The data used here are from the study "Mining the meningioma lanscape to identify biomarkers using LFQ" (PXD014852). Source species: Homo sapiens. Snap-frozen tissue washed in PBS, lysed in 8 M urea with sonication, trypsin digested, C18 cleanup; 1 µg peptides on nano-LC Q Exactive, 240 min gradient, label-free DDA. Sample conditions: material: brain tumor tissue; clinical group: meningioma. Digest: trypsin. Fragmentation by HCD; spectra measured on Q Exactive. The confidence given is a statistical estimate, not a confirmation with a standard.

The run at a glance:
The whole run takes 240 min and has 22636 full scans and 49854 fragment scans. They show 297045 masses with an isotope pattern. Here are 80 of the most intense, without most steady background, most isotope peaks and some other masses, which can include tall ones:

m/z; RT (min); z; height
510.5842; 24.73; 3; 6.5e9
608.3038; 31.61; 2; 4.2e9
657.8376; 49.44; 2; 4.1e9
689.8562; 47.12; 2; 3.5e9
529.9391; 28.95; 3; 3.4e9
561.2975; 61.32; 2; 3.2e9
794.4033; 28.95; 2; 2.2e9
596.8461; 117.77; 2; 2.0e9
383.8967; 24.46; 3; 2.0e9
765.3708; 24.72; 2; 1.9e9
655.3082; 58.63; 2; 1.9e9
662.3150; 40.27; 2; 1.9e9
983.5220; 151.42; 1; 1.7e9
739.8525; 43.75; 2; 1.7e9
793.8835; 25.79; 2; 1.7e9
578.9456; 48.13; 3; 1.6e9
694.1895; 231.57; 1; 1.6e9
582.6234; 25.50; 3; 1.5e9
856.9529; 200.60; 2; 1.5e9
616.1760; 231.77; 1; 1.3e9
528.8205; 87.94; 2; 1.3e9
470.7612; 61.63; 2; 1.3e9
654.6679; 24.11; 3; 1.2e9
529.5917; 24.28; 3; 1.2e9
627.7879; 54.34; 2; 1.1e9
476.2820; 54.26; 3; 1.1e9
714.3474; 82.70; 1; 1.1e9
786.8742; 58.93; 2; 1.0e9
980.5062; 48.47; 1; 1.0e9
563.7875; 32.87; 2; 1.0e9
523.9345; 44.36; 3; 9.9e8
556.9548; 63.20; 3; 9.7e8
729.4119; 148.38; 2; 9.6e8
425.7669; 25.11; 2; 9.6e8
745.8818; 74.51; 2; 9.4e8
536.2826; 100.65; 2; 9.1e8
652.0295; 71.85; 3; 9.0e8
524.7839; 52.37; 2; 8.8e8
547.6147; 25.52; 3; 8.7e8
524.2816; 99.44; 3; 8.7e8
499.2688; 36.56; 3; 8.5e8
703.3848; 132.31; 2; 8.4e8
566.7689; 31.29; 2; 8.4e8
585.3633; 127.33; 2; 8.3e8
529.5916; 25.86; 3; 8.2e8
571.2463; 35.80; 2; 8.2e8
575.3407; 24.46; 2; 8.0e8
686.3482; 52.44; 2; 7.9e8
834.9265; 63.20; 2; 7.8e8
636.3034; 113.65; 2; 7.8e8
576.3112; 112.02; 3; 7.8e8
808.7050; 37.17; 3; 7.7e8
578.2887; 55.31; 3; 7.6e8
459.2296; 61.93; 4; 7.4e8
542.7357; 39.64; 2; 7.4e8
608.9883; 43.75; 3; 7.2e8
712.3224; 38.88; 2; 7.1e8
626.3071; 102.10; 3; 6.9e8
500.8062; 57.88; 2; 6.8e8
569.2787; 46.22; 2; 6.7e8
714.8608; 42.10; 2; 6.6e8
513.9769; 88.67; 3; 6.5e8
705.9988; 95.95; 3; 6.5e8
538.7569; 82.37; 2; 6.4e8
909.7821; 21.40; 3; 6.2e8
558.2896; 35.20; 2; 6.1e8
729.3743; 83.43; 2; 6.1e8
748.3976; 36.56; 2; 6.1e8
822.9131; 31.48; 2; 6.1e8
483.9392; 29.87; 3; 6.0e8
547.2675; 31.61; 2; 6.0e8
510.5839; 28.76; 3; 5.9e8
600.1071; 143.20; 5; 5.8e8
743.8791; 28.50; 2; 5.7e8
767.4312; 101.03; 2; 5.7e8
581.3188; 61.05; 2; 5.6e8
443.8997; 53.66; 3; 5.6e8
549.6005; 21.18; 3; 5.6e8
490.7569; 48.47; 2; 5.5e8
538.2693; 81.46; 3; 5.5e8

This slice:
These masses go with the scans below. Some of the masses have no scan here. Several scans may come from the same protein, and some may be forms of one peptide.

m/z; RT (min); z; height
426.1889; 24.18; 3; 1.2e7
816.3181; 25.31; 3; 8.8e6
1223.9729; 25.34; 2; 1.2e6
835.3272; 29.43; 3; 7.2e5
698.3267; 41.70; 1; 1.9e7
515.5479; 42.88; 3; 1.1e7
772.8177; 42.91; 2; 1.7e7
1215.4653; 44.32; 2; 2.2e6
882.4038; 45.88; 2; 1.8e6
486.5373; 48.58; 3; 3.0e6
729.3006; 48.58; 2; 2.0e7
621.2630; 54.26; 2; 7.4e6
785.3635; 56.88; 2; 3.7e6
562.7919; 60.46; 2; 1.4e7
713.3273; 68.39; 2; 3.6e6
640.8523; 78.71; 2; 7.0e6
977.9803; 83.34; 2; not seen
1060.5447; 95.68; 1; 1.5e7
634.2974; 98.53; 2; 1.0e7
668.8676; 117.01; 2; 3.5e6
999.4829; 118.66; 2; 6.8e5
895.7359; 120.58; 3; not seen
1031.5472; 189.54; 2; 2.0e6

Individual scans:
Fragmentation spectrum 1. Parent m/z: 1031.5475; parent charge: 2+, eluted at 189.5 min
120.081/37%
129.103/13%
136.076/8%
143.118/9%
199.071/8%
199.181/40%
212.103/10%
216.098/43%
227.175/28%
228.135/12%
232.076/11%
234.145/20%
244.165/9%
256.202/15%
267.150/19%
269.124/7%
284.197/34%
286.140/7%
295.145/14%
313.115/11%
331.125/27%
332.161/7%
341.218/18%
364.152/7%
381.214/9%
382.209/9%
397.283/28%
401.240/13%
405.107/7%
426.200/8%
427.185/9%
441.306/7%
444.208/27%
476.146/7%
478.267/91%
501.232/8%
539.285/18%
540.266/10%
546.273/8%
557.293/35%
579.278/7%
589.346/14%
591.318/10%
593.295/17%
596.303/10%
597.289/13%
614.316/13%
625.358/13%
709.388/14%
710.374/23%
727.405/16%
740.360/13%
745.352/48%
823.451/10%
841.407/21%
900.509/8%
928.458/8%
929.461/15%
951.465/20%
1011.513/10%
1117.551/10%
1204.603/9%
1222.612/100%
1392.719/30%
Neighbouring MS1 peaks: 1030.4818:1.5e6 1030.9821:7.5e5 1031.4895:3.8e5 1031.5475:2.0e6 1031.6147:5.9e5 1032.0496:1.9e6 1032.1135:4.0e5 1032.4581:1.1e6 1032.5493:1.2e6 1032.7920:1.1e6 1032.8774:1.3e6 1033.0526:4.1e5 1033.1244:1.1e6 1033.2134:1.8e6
First choice: LINTDIGLPNGLTFDPFSK
Certainty: near certain
Protein: Nidogen-2 (NID2, Q14112)
Fragment ions: 120.081 [F immonium], 129.103 [y1-18], 199.181 [a2], 212.103 [internal PN], 216.098 [internal NT], 227.175 [b2], 228.135 [internal IN], 234.145 [y2], 269.124 [internal PNG], 284.197 [internal IGL], 286.140 [internal DIG], 313.115 [internal NTD-18], 331.125 [internal NTD], 332.161 [internal PFS], 341.218 [b3], 364.152 [internal TFD], 381.214 [y3], 382.209 [internal GLPN], 444.208 [internal INTD], 478.267 [y4], 539.285 [b5-18], 540.266 [b5-17], 557.293 [b5], 593.295 [y5], 709.388 [b7-18], 710.374 [b7-17], 727.405 [b7], 740.360 [y6], 823.451 [b8-17], 841.407 [y7], 1011.513 [y9], 1204.603 [y11-18], 1222.612 [y11], 1392.719 [y13]

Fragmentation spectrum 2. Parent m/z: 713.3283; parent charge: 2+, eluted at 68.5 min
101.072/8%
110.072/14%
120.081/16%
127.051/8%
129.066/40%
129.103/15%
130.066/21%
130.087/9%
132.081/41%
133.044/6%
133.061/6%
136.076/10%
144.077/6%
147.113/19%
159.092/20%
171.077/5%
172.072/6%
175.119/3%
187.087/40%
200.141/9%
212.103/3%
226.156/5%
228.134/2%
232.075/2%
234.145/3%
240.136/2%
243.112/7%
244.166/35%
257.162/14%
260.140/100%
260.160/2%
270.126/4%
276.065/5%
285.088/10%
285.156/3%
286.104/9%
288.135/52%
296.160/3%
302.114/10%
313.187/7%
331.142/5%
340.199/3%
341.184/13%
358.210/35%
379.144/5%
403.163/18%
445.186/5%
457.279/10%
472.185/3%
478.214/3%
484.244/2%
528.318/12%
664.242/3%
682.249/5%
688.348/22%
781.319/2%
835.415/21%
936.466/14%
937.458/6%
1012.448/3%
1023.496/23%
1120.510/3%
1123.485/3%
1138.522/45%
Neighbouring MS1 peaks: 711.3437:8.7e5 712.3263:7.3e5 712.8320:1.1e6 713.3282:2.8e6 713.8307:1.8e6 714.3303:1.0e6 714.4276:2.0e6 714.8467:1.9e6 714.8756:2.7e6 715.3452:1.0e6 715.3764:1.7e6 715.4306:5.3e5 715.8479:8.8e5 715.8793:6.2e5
First choice: TWDSTFC(cam)AVNPK
Certainty: near certain
Protein: Coronin-1B (CORO1B, Q9BR76)
Fragment ions: 120.081 [F immonium], 129.103 [y1-18], 130.087 [y1-17], 133.044 [C(cam) immonium], 147.113 [y1], 159.092 [W immonium], 212.103 [internal NP], 226.156 [y2-18], 232.075 [internal C(cam)A], 244.166 [y2], 260.140 [a2], 270.126 [b2-18], 285.156 [internal AVN], 288.135 [b2], 302.114 [internal WD], 331.142 [internal C(cam)AV], 340.199 [y3-18], 341.184 [y3-17], 358.210 [y3], 379.144 [internal FC(cam)A], 403.163 [b3], 445.186 [internal C(cam)AVN], 457.279 [y4], 472.185 [b4-18], 478.214 [internal FC(cam)AV], 528.318 [y5], 688.348 [y6], 835.415 [y7], 936.466 [y8], 1023.496 [y9], 1120.510 [y10-18], 1138.522 [y10]

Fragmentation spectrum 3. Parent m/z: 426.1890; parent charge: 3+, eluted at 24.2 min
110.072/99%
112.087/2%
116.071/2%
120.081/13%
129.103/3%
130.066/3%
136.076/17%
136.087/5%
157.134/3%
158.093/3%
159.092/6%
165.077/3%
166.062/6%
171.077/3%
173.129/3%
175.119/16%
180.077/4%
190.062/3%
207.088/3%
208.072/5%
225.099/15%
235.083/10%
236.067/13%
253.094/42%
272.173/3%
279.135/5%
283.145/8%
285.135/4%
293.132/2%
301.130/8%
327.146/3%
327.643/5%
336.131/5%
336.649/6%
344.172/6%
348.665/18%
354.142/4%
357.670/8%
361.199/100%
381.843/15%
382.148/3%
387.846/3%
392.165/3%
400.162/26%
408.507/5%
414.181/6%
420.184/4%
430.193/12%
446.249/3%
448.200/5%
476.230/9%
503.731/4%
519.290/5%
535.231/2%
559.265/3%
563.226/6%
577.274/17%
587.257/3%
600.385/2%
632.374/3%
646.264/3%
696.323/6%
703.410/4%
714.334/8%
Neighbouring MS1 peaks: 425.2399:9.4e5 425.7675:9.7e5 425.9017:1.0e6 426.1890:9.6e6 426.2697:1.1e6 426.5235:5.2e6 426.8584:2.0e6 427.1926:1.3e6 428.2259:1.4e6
First choice: DHFYHTDWR
Certainty: near certain
Protein: Nidogen-2 (NID2, Q14112)
Fragment ions: 110.072 [H immonium], 112.087 [R-17 immonium], 120.081 [F immonium], 136.076 [Y immonium], 158.093 [y1-17], 159.092 [W immonium], 175.119 [y1], 225.099 [a2], 235.083 [b2-18], 253.094 [b2], 285.135 [internal HF], 301.130 [internal YH], 336.131 [internal HTD-18], 344.172 [y2-17], 348.665 [y5-18^2+], 354.142 [internal HTD], 357.670 [y5^2+], 361.199 [y2], 382.148 [b3-18], 387.846 [y8^3+], 392.165 [b6-18^2+], 400.162 [b3], 420.184 [parent-18^3+], 430.193 [y6-18^2+], 448.200 [internal HFY], 476.230 [y3], 503.731 [y7-18^2+], 535.231 [a4], 559.265 [y4-18], 563.226 [b4], 577.274 [y4], 696.323 [y5-18], 714.334 [y5]

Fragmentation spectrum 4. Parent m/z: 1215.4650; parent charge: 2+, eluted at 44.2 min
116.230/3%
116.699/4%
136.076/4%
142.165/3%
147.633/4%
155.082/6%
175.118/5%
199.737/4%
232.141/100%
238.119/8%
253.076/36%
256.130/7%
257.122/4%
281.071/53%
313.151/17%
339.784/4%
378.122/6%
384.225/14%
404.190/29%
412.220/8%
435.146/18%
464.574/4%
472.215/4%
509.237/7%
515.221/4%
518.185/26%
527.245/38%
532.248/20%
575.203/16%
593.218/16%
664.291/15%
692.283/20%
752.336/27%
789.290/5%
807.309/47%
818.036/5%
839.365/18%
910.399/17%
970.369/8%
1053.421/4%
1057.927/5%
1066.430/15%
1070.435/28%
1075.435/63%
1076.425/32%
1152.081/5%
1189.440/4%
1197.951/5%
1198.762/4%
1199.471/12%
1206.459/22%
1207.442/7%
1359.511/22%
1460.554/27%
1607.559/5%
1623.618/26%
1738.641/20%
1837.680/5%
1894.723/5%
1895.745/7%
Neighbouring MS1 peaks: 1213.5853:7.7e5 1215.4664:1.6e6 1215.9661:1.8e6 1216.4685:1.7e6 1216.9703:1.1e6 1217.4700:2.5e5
First choice: C(pyrocam)HPGTGVDYTC(cam)EC(cam)ASGYQGDGR
Certainty: likely
Protein: Nidogen-2 (NID2, Q14112), if the peptide is right
Fragment ions: 136.076 [Y immonium], 155.082 [internal PG], 175.118 [y1], 232.141 [y2], 238.119 [internal PGT-18], 253.076 [a2], 256.130 [internal PGT], 281.071 [b2], 313.151 [internal PGTG], 378.122 [b3], 404.190 [y4], 412.220 [internal PGTGV], 435.146 [b4], 515.221 [y5-17], 518.185 [b5-18], 527.245 [internal PGTGVD], 532.248 [y5], 575.203 [b6-18], 593.218 [b6], 664.291 [a7], 692.283 [b7], 752.336 [y7], 789.290 [b8-18], 807.309 [b8], 839.365 [y8], 910.399 [y9], 970.369 [b9], 1053.421 [b10-18], 1066.430 [y20-18^2+], 1070.435 [y10], 1075.435 [y20^2+], 1199.471 [y11], 1206.459 [parent-18^2+], 1359.511 [y12], 1460.554 [y13], 1623.618 [y14], 1738.641 [y15], 1894.723 [y17]

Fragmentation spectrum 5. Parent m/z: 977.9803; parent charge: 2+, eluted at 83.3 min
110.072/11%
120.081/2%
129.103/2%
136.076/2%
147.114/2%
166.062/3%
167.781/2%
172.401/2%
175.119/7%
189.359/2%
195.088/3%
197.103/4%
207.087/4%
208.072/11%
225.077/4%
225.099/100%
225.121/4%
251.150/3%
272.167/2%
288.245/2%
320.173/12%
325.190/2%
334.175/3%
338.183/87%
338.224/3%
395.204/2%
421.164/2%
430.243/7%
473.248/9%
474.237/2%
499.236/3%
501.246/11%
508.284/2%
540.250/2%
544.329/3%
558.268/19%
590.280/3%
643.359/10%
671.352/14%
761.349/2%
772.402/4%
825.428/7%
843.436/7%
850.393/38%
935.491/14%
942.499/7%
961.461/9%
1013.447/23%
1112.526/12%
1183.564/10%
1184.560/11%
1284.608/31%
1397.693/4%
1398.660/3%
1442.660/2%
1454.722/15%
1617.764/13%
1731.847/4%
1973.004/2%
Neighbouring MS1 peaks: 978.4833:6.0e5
First choice: SHLYGITAVYPYC(cam)PTGR
Certainty: near certain
Protein: Nidogen-2 (NID2, Q14112)
Fragment ions: 110.072 [H immonium], 136.076 [Y immonium], 175.119 [y1], 197.103 [a2], 207.087 [b2-18], 225.099 [b2], 251.150 [internal HL], 320.173 [b3-18], 334.175 [internal LYG], 338.183 [b3], 430.243 [y4], 473.248 [a4], 501.246 [b4], 540.250 [b5-18], 558.268 [b5], 590.280 [y5], 643.359 [a6], 671.352 [b6], 772.402 [b7], 825.428 [b8-18], 843.436 [b8], 850.393 [y7], 942.499 [b9], 1013.447 [y8], 1112.526 [y9], 1183.564 [y10], 1184.560 [y10 isotope], 1284.608 [y11], 1397.693 [y12], 1454.722 [y13], 1617.764 [y14]

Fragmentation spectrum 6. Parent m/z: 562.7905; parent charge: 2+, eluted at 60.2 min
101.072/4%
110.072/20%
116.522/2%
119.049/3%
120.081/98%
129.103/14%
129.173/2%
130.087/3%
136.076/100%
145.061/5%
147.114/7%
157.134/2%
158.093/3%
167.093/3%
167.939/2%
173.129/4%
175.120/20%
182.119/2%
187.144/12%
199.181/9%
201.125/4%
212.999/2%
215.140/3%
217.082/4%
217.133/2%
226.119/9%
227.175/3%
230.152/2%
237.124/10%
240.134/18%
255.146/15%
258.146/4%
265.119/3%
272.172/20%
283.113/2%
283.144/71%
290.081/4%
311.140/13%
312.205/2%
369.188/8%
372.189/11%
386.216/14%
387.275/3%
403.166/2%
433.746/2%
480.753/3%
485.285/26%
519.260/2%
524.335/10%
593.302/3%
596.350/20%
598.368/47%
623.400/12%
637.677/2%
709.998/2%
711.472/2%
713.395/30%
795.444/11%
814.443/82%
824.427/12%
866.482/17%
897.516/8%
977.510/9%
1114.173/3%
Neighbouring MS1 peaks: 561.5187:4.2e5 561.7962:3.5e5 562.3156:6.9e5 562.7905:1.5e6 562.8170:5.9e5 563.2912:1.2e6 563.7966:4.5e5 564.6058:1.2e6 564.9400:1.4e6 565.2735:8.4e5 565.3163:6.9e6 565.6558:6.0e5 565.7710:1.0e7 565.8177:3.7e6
First choice: FYTDLVNPR
Certainty: near certain
Protein: Nidogen-2 (NID2, Q14112)
Fragment ions: 120.081 [F immonium], 136.076 [Y immonium], 158.093 [y1-17], 175.120 [y1], 217.082 [internal TD], 237.124 [internal YT-28], 255.146 [y2-17], 265.119 [internal YT], 272.172 [y2], 283.144 [a2], 311.140 [b2], 369.188 [y3-17], 386.216 [y3], 485.285 [y4], 598.368 [y5], 713.395 [y6], 814.443 [y7], 977.510 [y8]

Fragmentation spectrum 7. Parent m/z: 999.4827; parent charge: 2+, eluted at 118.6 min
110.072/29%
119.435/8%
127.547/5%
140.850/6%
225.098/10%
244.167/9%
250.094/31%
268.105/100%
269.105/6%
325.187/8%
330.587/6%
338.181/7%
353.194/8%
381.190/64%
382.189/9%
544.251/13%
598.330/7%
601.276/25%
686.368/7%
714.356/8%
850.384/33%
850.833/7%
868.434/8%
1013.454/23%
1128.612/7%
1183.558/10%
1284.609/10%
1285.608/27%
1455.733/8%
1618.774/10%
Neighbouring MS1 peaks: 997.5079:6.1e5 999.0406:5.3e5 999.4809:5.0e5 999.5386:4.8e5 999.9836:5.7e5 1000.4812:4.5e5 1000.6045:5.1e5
Relative to scan 5, the neutral mass is about 43.00 Da heavier. Recurring here: scan 5's y7, y8, y10 and y11. Moved by the same mass: that scan's b2 to 268.105, b3 to 381.190, b4 to 544.251, b5 to 601.276, b6 to 714.356.
First choice: (carb)-SHLYGITAVYPYC(cam)PTGR
Certainty: very likely
Protein: Nidogen-2 (NID2, Q14112)
Fragment ions: 110.072 [H immonium], 250.094 [b2-18], 268.105 [b2], 353.194 [a3], 381.190 [b3], 544.251 [b4], 601.276 [b5], 686.368 [a6], 714.356 [b6], 850.384 [y7], 868.434 [b8-18], 1013.454 [y8], 1183.558 [y10], 1284.609 [y11]

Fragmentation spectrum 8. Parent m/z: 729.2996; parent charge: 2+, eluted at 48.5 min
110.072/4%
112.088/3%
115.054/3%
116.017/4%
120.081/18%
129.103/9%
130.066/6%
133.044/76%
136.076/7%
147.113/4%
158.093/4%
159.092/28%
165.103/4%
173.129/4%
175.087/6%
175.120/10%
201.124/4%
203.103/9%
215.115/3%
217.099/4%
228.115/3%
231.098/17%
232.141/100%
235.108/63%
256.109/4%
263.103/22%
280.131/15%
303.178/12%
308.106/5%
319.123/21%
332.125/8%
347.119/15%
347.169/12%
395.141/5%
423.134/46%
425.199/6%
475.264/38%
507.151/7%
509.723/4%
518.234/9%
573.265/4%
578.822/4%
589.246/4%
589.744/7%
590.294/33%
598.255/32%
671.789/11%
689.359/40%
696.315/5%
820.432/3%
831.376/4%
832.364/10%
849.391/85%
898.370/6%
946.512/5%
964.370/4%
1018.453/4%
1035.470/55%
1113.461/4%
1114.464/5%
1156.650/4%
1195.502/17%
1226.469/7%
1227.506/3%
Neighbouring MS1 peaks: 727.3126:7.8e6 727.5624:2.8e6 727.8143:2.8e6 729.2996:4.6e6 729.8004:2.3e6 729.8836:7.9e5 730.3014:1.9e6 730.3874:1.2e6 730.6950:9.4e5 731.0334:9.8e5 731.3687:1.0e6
First choice: DFC(cam)WC(cam)VDKDGR
Certainty: near certain
Protein: Nidogen-2 (NID2, Q14112)
Fragment ions: 112.088 [R-17 immonium], 120.081 [F immonium], 133.044 [C(cam) immonium], 158.093 [y1-17], 159.092 [W immonium], 175.120 [y1], 215.115 [y2-17], 232.141 [y2], 235.108 [a2], 263.103 [b2], 308.106 [internal FC(cam)], 319.123 [internal C(cam)W-28], 347.119 [internal C(cam)W], 347.169 [y3], 395.141 [a3], 423.134 [b3], 425.199 [y7^2+], 475.264 [y4], 507.151 [internal C(cam)WC(cam)], 509.723 [y8-17^2+], 518.234 [y8^2+], 573.265 [y5-17], 589.246 [y9-18^2+], 589.744 [y9-17^2+], 590.294 [y5], 598.255 [y9^2+], 671.789 [y10^2+], 689.359 [y6], 831.376 [y7-18], 832.364 [y7-17], 849.391 [y7], 1018.453 [y8-17], 1035.470 [y8], 1195.502 [y9], 1226.469 [b9]

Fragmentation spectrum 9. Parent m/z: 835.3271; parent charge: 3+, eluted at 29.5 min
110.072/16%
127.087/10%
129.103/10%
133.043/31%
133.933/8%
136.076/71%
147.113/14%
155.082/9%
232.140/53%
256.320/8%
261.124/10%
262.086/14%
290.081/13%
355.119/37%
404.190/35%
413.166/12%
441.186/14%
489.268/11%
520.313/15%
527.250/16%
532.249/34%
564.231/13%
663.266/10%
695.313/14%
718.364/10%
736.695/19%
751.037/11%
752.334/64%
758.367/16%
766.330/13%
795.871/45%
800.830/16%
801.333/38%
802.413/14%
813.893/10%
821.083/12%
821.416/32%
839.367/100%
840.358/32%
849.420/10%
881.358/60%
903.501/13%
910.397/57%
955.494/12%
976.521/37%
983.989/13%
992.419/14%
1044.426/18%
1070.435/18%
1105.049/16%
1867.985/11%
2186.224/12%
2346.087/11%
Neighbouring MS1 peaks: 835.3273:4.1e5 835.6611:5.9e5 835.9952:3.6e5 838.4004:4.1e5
First choice: (cam)-C(cam)HPGTGVDYTC(cam)EC(cam)ASGYQGDGR
Certainty: toss-up
Next best: C(cam)H(cam)PGTGVDYTC(cam)EC(cam)ASGYQGDGR, long shot
The doubt is over which residue is modified.
Protein: Nidogen-2 (NID2, Q14112), if the peptide is right
Fragment ions (first sequence): 110.072 [H immonium], 127.087 [internal PG-28], 133.043 [C(cam) immonium], 136.076 [Y immonium], 155.082 [internal PG], 232.140 [y2], 262.086 [internal TC(cam)], 290.081 [internal C(cam)E], 355.119 [b2], 404.190 [y4], 441.186 [b8^2+], 527.250 [internal PGTGVD], 532.249 [y5], 564.231 [b10-18^2+], 695.313 [y6], 752.334 [y7], 766.330 [b7], 839.367 [y8], 881.358 [b8], 910.397 [y9], 1044.426 [b9], 1070.435 [y10]

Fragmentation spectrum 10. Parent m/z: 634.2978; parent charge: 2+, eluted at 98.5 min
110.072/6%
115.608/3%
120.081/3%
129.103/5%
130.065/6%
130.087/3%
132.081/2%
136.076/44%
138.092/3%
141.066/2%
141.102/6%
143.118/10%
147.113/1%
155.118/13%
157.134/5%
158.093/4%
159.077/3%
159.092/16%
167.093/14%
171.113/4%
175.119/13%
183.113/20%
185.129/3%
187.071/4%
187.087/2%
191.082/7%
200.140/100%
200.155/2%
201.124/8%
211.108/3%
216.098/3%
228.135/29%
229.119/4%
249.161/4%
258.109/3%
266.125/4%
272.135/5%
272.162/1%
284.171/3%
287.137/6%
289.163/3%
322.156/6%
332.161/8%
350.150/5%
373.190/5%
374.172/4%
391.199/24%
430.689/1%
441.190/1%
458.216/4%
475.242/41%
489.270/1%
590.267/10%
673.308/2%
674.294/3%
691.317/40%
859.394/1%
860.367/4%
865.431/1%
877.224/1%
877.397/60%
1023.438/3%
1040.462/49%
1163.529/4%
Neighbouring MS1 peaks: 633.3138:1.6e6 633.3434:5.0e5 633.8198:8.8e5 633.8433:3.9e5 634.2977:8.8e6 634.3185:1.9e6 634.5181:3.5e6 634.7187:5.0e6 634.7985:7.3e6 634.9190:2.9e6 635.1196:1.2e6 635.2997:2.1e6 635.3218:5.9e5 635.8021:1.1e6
First choice: NLYWTDWNR
Certainty: near certain
Protein: Nidogen-2 (NID2, Q14112) (or a close relative)
Fragment ions: 136.076 [Y immonium], 158.093 [y1-17], 159.092 [W immonium], 175.119 [y1], 200.140 [a2], 211.108 [b2-17], 228.135 [b2], 272.135 [y2-17], 289.163 [y2], 322.156 [internal YW-28], 350.150 [internal YW], 373.190 [b3-18], 374.172 [b3-17], 391.199 [b3], 430.689 [y6-17^2+], 458.216 [y3-17], 475.242 [y3], 590.267 [y4], 673.308 [y5-18], 674.294 [y5-17], 691.317 [y5], 859.394 [y6-18], 860.367 [y6-17], 877.397 [y6], 1023.438 [y7-17], 1040.462 [y7]

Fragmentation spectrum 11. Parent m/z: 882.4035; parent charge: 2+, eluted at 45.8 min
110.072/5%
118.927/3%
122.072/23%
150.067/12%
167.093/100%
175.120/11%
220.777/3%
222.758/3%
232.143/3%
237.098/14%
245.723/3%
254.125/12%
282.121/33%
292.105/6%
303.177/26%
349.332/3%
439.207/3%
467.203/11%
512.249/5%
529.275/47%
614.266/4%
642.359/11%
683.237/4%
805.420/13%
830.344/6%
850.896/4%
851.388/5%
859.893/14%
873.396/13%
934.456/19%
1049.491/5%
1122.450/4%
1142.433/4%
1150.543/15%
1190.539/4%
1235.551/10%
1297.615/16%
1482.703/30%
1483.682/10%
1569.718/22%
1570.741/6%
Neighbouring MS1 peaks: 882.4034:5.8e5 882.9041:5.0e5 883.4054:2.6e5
First choice: (cam)-HSGQFTDEYLPEQR
Certainty: toss-up
Next best: H(cam)SGQFTDEYLPEQR, toss-up
The doubt is over which residue is modified.
Protein: Nidogen-2 (NID2, Q14112)
Fragment ions (first sequence): 110.072 [H immonium], 167.093 [a1], 175.120 [y1], 254.125 [a2], 282.121 [b2], 303.177 [y2], 439.207 [a4], 467.203 [b4], 512.249 [y4-17], 529.275 [y4], 614.266 [b5], 642.359 [y5], 805.420 [y6], 830.344 [b7], 873.396 [parent-18^2+], 934.456 [y7], 1049.491 [y8], 1122.450 [b9], 1150.543 [y9], 1235.551 [b10], 1297.615 [y10], 1482.703 [y12], 1569.718 [y13]

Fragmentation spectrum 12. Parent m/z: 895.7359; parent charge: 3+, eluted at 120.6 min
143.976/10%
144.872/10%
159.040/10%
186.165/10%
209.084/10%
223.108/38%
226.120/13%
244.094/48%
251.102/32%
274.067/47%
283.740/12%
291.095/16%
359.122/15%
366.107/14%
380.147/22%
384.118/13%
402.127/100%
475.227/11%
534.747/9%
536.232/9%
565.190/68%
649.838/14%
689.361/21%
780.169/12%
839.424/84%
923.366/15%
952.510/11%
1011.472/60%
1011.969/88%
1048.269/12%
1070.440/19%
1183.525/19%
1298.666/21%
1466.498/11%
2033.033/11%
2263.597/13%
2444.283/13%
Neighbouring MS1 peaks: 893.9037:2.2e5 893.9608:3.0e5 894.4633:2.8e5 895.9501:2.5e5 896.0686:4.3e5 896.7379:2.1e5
First choice: (carb)-DDQYVPQC(cam)DDLGHFIPLQC(cam)HGK
Certainty: toss-up
Protein: Nidogen-2 (NID2, Q14112), if the peptide is right
Fragment ions: 159.040 [b1], 226.120 [internal PQ], 244.094 [internal DQ], 274.067 [b2], 384.118 [b3-18], 402.127 [b3], 565.190 [b4], 839.424 [y7], 952.510 [y8], 1011.472 [y17^2+], 1011.969 [y17^2+ isotope]

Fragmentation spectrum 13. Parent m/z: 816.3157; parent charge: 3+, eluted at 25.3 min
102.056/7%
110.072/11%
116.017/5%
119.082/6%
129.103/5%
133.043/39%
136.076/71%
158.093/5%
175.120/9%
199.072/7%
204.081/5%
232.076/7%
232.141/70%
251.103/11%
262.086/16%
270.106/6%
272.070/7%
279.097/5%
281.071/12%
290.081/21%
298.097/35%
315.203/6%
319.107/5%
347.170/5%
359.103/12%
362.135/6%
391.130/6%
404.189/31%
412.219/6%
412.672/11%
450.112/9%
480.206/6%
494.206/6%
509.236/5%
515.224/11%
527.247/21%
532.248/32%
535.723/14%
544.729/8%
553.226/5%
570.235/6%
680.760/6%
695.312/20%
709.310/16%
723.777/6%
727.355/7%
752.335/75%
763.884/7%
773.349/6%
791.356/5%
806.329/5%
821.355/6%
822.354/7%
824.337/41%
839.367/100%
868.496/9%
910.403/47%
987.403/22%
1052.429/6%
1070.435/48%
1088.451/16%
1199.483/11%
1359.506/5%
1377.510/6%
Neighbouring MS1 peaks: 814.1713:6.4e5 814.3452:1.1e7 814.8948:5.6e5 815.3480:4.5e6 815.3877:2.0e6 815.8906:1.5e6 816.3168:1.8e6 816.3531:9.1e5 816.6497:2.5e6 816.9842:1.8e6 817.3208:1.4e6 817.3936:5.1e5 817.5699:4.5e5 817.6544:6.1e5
First choice: C(cam)HPGTGVDYTC(cam)EC(cam)ASGYQGDGR
Certainty: very likely
Protein: Nidogen-2 (NID2, Q14112)
Fragment ions: 102.056 [E immonium], 110.072 [H immonium], 133.043 [a1], 136.076 [Y immonium], 158.093 [y1-17], 175.120 [y1], 204.081 [internal C(cam)A-28], 232.076 [internal C(cam)A], 232.141 [y2], 251.103 [internal DY-28], 262.086 [internal TC(cam)], 270.106 [a2], 272.070 [internal C(cam)E-18], 279.097 [internal DY], 290.081 [internal C(cam)E], 298.097 [b2], 319.107 [internal C(cam)AS], 347.170 [y3], 391.130 [internal TC(cam)E], 404.189 [y4], 412.219 [internal PGTGV], 412.672 [b8^2+], 450.112 [internal C(cam)EC(cam)], 494.206 [b9^2+], 515.224 [y5-17], 527.247 [internal PGTGVD], 532.248 [y5], 535.723 [y10^2+], 544.729 [b10^2+], 553.226 [b5], 695.312 [y6], 709.310 [b7], 752.335 [y7], 806.329 [b8-18], 821.355 [y8-18], 824.337 [b8], 839.367 [y8], 910.403 [y9], 987.403 [b9], 1052.429 [y10-18], 1070.435 [y10], 1088.451 [b10], 1199.483 [y11], 1359.506 [y12]

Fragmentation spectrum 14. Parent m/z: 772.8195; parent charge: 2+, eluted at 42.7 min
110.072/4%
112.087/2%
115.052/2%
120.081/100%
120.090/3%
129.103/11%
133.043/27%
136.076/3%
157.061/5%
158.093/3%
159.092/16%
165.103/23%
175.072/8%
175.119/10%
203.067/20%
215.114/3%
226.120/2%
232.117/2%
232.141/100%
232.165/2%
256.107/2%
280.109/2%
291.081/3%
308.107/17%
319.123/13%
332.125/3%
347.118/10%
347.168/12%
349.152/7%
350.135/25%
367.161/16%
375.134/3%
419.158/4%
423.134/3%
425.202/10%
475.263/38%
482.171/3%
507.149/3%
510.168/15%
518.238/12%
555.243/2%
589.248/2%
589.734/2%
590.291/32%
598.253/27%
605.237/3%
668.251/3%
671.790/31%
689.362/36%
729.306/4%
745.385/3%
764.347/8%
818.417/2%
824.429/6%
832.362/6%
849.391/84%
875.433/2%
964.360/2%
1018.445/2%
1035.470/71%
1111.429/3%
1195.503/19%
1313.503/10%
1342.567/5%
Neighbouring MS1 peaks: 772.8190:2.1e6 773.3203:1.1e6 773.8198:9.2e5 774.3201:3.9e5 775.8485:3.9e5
Against scan 8, this peptide measures about 87.04 Da heavier. Shared peaks include that scan's y6, y7, y7^2+, y8, y8^2+, y9, y9^2+ and y10^2+. Moved by the same mass: that scan's b2 to 350.135 (b3 here), b3 to 510.168 (b4 here), b9 to 1313.503 (b10 here).
First choice: SDFC(cam)WC(cam)VDKDGR
Certainty: near certain
Protein: Nidogen-2 (NID2, Q14112)
Fragment ions: 112.087 [R-17 immonium], 120.081 [F immonium], 133.043 [C(cam) immonium], 158.093 [y1-17], 159.092 [W immonium], 175.072 [a2], 175.119 [y1], 203.067 [b2], 215.114 [y2-17], 232.141 [y2], 308.107 [internal FC(cam)], 319.123 [internal C(cam)W-28], 332.125 [b3-18], 347.118 [internal C(cam)W], 347.168 [y3], 350.135 [b3], 375.134 [internal C(cam)VD], 423.134 [internal DFC(cam)], 425.202 [y7^2+], 475.263 [y4], 482.171 [a4], 507.149 [internal C(cam)WC(cam)], 510.168 [b4], 518.238 [y8^2+], 589.248 [y9-18^2+], 589.734 [y9-17^2+], 590.291 [y5], 598.253 [y9^2+], 671.790 [y10^2+], 689.362 [y6], 729.306 [y11^2+], 832.362 [y7-17], 849.391 [y7], 1018.445 [y8-17], 1035.470 [y8], 1195.503 [y9], 1313.503 [b10], 1342.567 [y10]

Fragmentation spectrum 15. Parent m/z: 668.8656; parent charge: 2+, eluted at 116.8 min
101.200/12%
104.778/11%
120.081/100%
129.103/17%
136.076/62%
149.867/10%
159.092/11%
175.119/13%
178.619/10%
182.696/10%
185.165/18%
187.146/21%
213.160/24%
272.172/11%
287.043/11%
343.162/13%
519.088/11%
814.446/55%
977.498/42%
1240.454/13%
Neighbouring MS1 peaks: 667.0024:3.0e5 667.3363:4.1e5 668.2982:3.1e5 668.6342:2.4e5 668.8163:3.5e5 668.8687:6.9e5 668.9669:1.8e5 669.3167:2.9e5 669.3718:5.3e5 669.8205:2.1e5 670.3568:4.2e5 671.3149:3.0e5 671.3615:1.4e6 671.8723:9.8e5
Compared with scan 6, the neutral mass is about 212.15 Da heavier. Recurring here: scan 6's y1, y2, y7 and y8.
First choice: VLFYTDLVNPR
Certainty: near certain
Protein: Nidogen-2 (NID2, Q14112)
Fragment ions: 120.081 [F immonium], 136.076 [Y immonium], 175.119 [y1], 185.165 [a2], 213.160 [b2], 272.172 [y2], 814.446 [y7], 977.498 [y8]

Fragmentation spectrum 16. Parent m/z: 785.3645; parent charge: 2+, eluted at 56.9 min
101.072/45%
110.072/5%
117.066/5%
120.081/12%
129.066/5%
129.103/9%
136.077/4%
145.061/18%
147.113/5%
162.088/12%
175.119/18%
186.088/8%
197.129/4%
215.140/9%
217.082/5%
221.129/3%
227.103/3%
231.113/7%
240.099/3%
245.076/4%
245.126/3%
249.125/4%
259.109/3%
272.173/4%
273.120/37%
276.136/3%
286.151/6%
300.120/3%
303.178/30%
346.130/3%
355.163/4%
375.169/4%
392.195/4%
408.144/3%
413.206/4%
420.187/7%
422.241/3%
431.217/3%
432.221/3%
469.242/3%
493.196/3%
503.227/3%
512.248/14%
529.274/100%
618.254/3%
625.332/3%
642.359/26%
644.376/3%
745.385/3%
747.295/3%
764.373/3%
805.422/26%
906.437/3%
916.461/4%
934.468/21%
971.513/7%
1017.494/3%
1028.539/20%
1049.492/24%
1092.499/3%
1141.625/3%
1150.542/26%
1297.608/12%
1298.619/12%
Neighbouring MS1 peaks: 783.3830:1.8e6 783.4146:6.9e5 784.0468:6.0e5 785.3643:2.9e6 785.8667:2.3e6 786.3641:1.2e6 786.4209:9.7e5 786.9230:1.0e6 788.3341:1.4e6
First choice: SGQFTDEYLPEQR
Certainty: near certain
Protein: Nidogen-2 (NID2, Q14112)
Fragment ions: 101.072 [Q immonium], 117.066 [a2], 120.081 [F immonium], 136.077 [Y immonium], 145.061 [b2], 175.119 [y1], 186.088 [internal GQ], 217.082 [internal TD], 221.129 [internal FT-28], 227.103 [internal PE], 231.113 [internal FT-18], 245.076 [internal DE], 245.126 [a3], 249.125 [internal FT], 273.120 [b3], 276.136 [internal QF], 286.151 [y2-17], 303.178 [y2], 355.163 [internal PEQ], 392.195 [a4], 408.144 [internal DEY], 420.187 [b4], 432.221 [y3], 493.196 [internal FTDE], 503.227 [b5-18], 512.248 [y4-17], 529.274 [y4], 618.254 [b6-18], 625.332 [y5-17], 642.359 [y5], 747.295 [b7-18], 805.422 [y6], 916.461 [y7-18], 934.468 [y7], 1049.492 [y8], 1150.542 [y9], 1297.608 [y10], 1298.619 [y10 isotope]

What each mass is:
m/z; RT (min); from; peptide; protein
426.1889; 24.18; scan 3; DHFYHTDWR; NID2
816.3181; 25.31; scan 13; C(cam)HPGTGVDYTC(cam)EC(cam)ASGYQGDGR; NID2
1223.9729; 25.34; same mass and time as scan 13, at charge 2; C(cam)HPGTGVDYTC(cam)EC(cam)ASGYQGDGR; NID2
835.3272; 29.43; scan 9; (cam)-C(cam)HPGTGVDYTC(cam)EC(cam)ASGYQGDGR (only a guess); NID2, if the peptide is right
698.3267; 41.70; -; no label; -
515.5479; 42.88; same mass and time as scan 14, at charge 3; SDFC(cam)WC(cam)VDKDGR; NID2
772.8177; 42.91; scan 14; SDFC(cam)WC(cam)VDKDGR; NID2
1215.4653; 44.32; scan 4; C(pyrocam)HPGTGVDYTC(cam)EC(cam)ASGYQGDGR (uncertain); NID2, if the peptide is right
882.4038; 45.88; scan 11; (cam)-HSGQFTDEYLPEQR (site uncertain); NID2
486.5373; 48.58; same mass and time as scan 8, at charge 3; DFC(cam)WC(cam)VDKDGR; NID2
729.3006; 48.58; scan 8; DFC(cam)WC(cam)VDKDGR; NID2
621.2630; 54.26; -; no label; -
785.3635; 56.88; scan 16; SGQFTDEYLPEQR; NID2
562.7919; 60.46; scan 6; FYTDLVNPR; NID2
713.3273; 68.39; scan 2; TWDSTFC(cam)AVNPK; CORO1B
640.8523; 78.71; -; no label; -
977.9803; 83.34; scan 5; SHLYGITAVYPYC(cam)PTGR; NID2
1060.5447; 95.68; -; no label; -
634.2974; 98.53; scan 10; NLYWTDWNR; NID2 (or a close relative)
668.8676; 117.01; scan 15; VLFYTDLVNPR; NID2
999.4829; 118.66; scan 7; (carb)-SHLYGITAVYPYC(cam)PTGR; NID2
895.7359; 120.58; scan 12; (carb)-DDQYVPQC(cam)DDLGHFIPLQC(cam)HGK (only a guess); NID2, if the peptide is right
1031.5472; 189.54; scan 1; LINTDIGLPNGLTFDPFSK; NID2

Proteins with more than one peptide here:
- Scans 1, 3, 5, 6, 7, 8, 10, 11, 13, 14, 15 and 16: 11 peptides of Nidogen-2 (NID2, Q14112). These scans cover residues 776-797, 1058-1069, 1222-1232, 1242-1250, 1268-1286, 1326-1334 and 1344-1374 of its 1375 residues. 1 of the peptides could also come from a close relative. Scans 4, 9 and 12 may belong here too.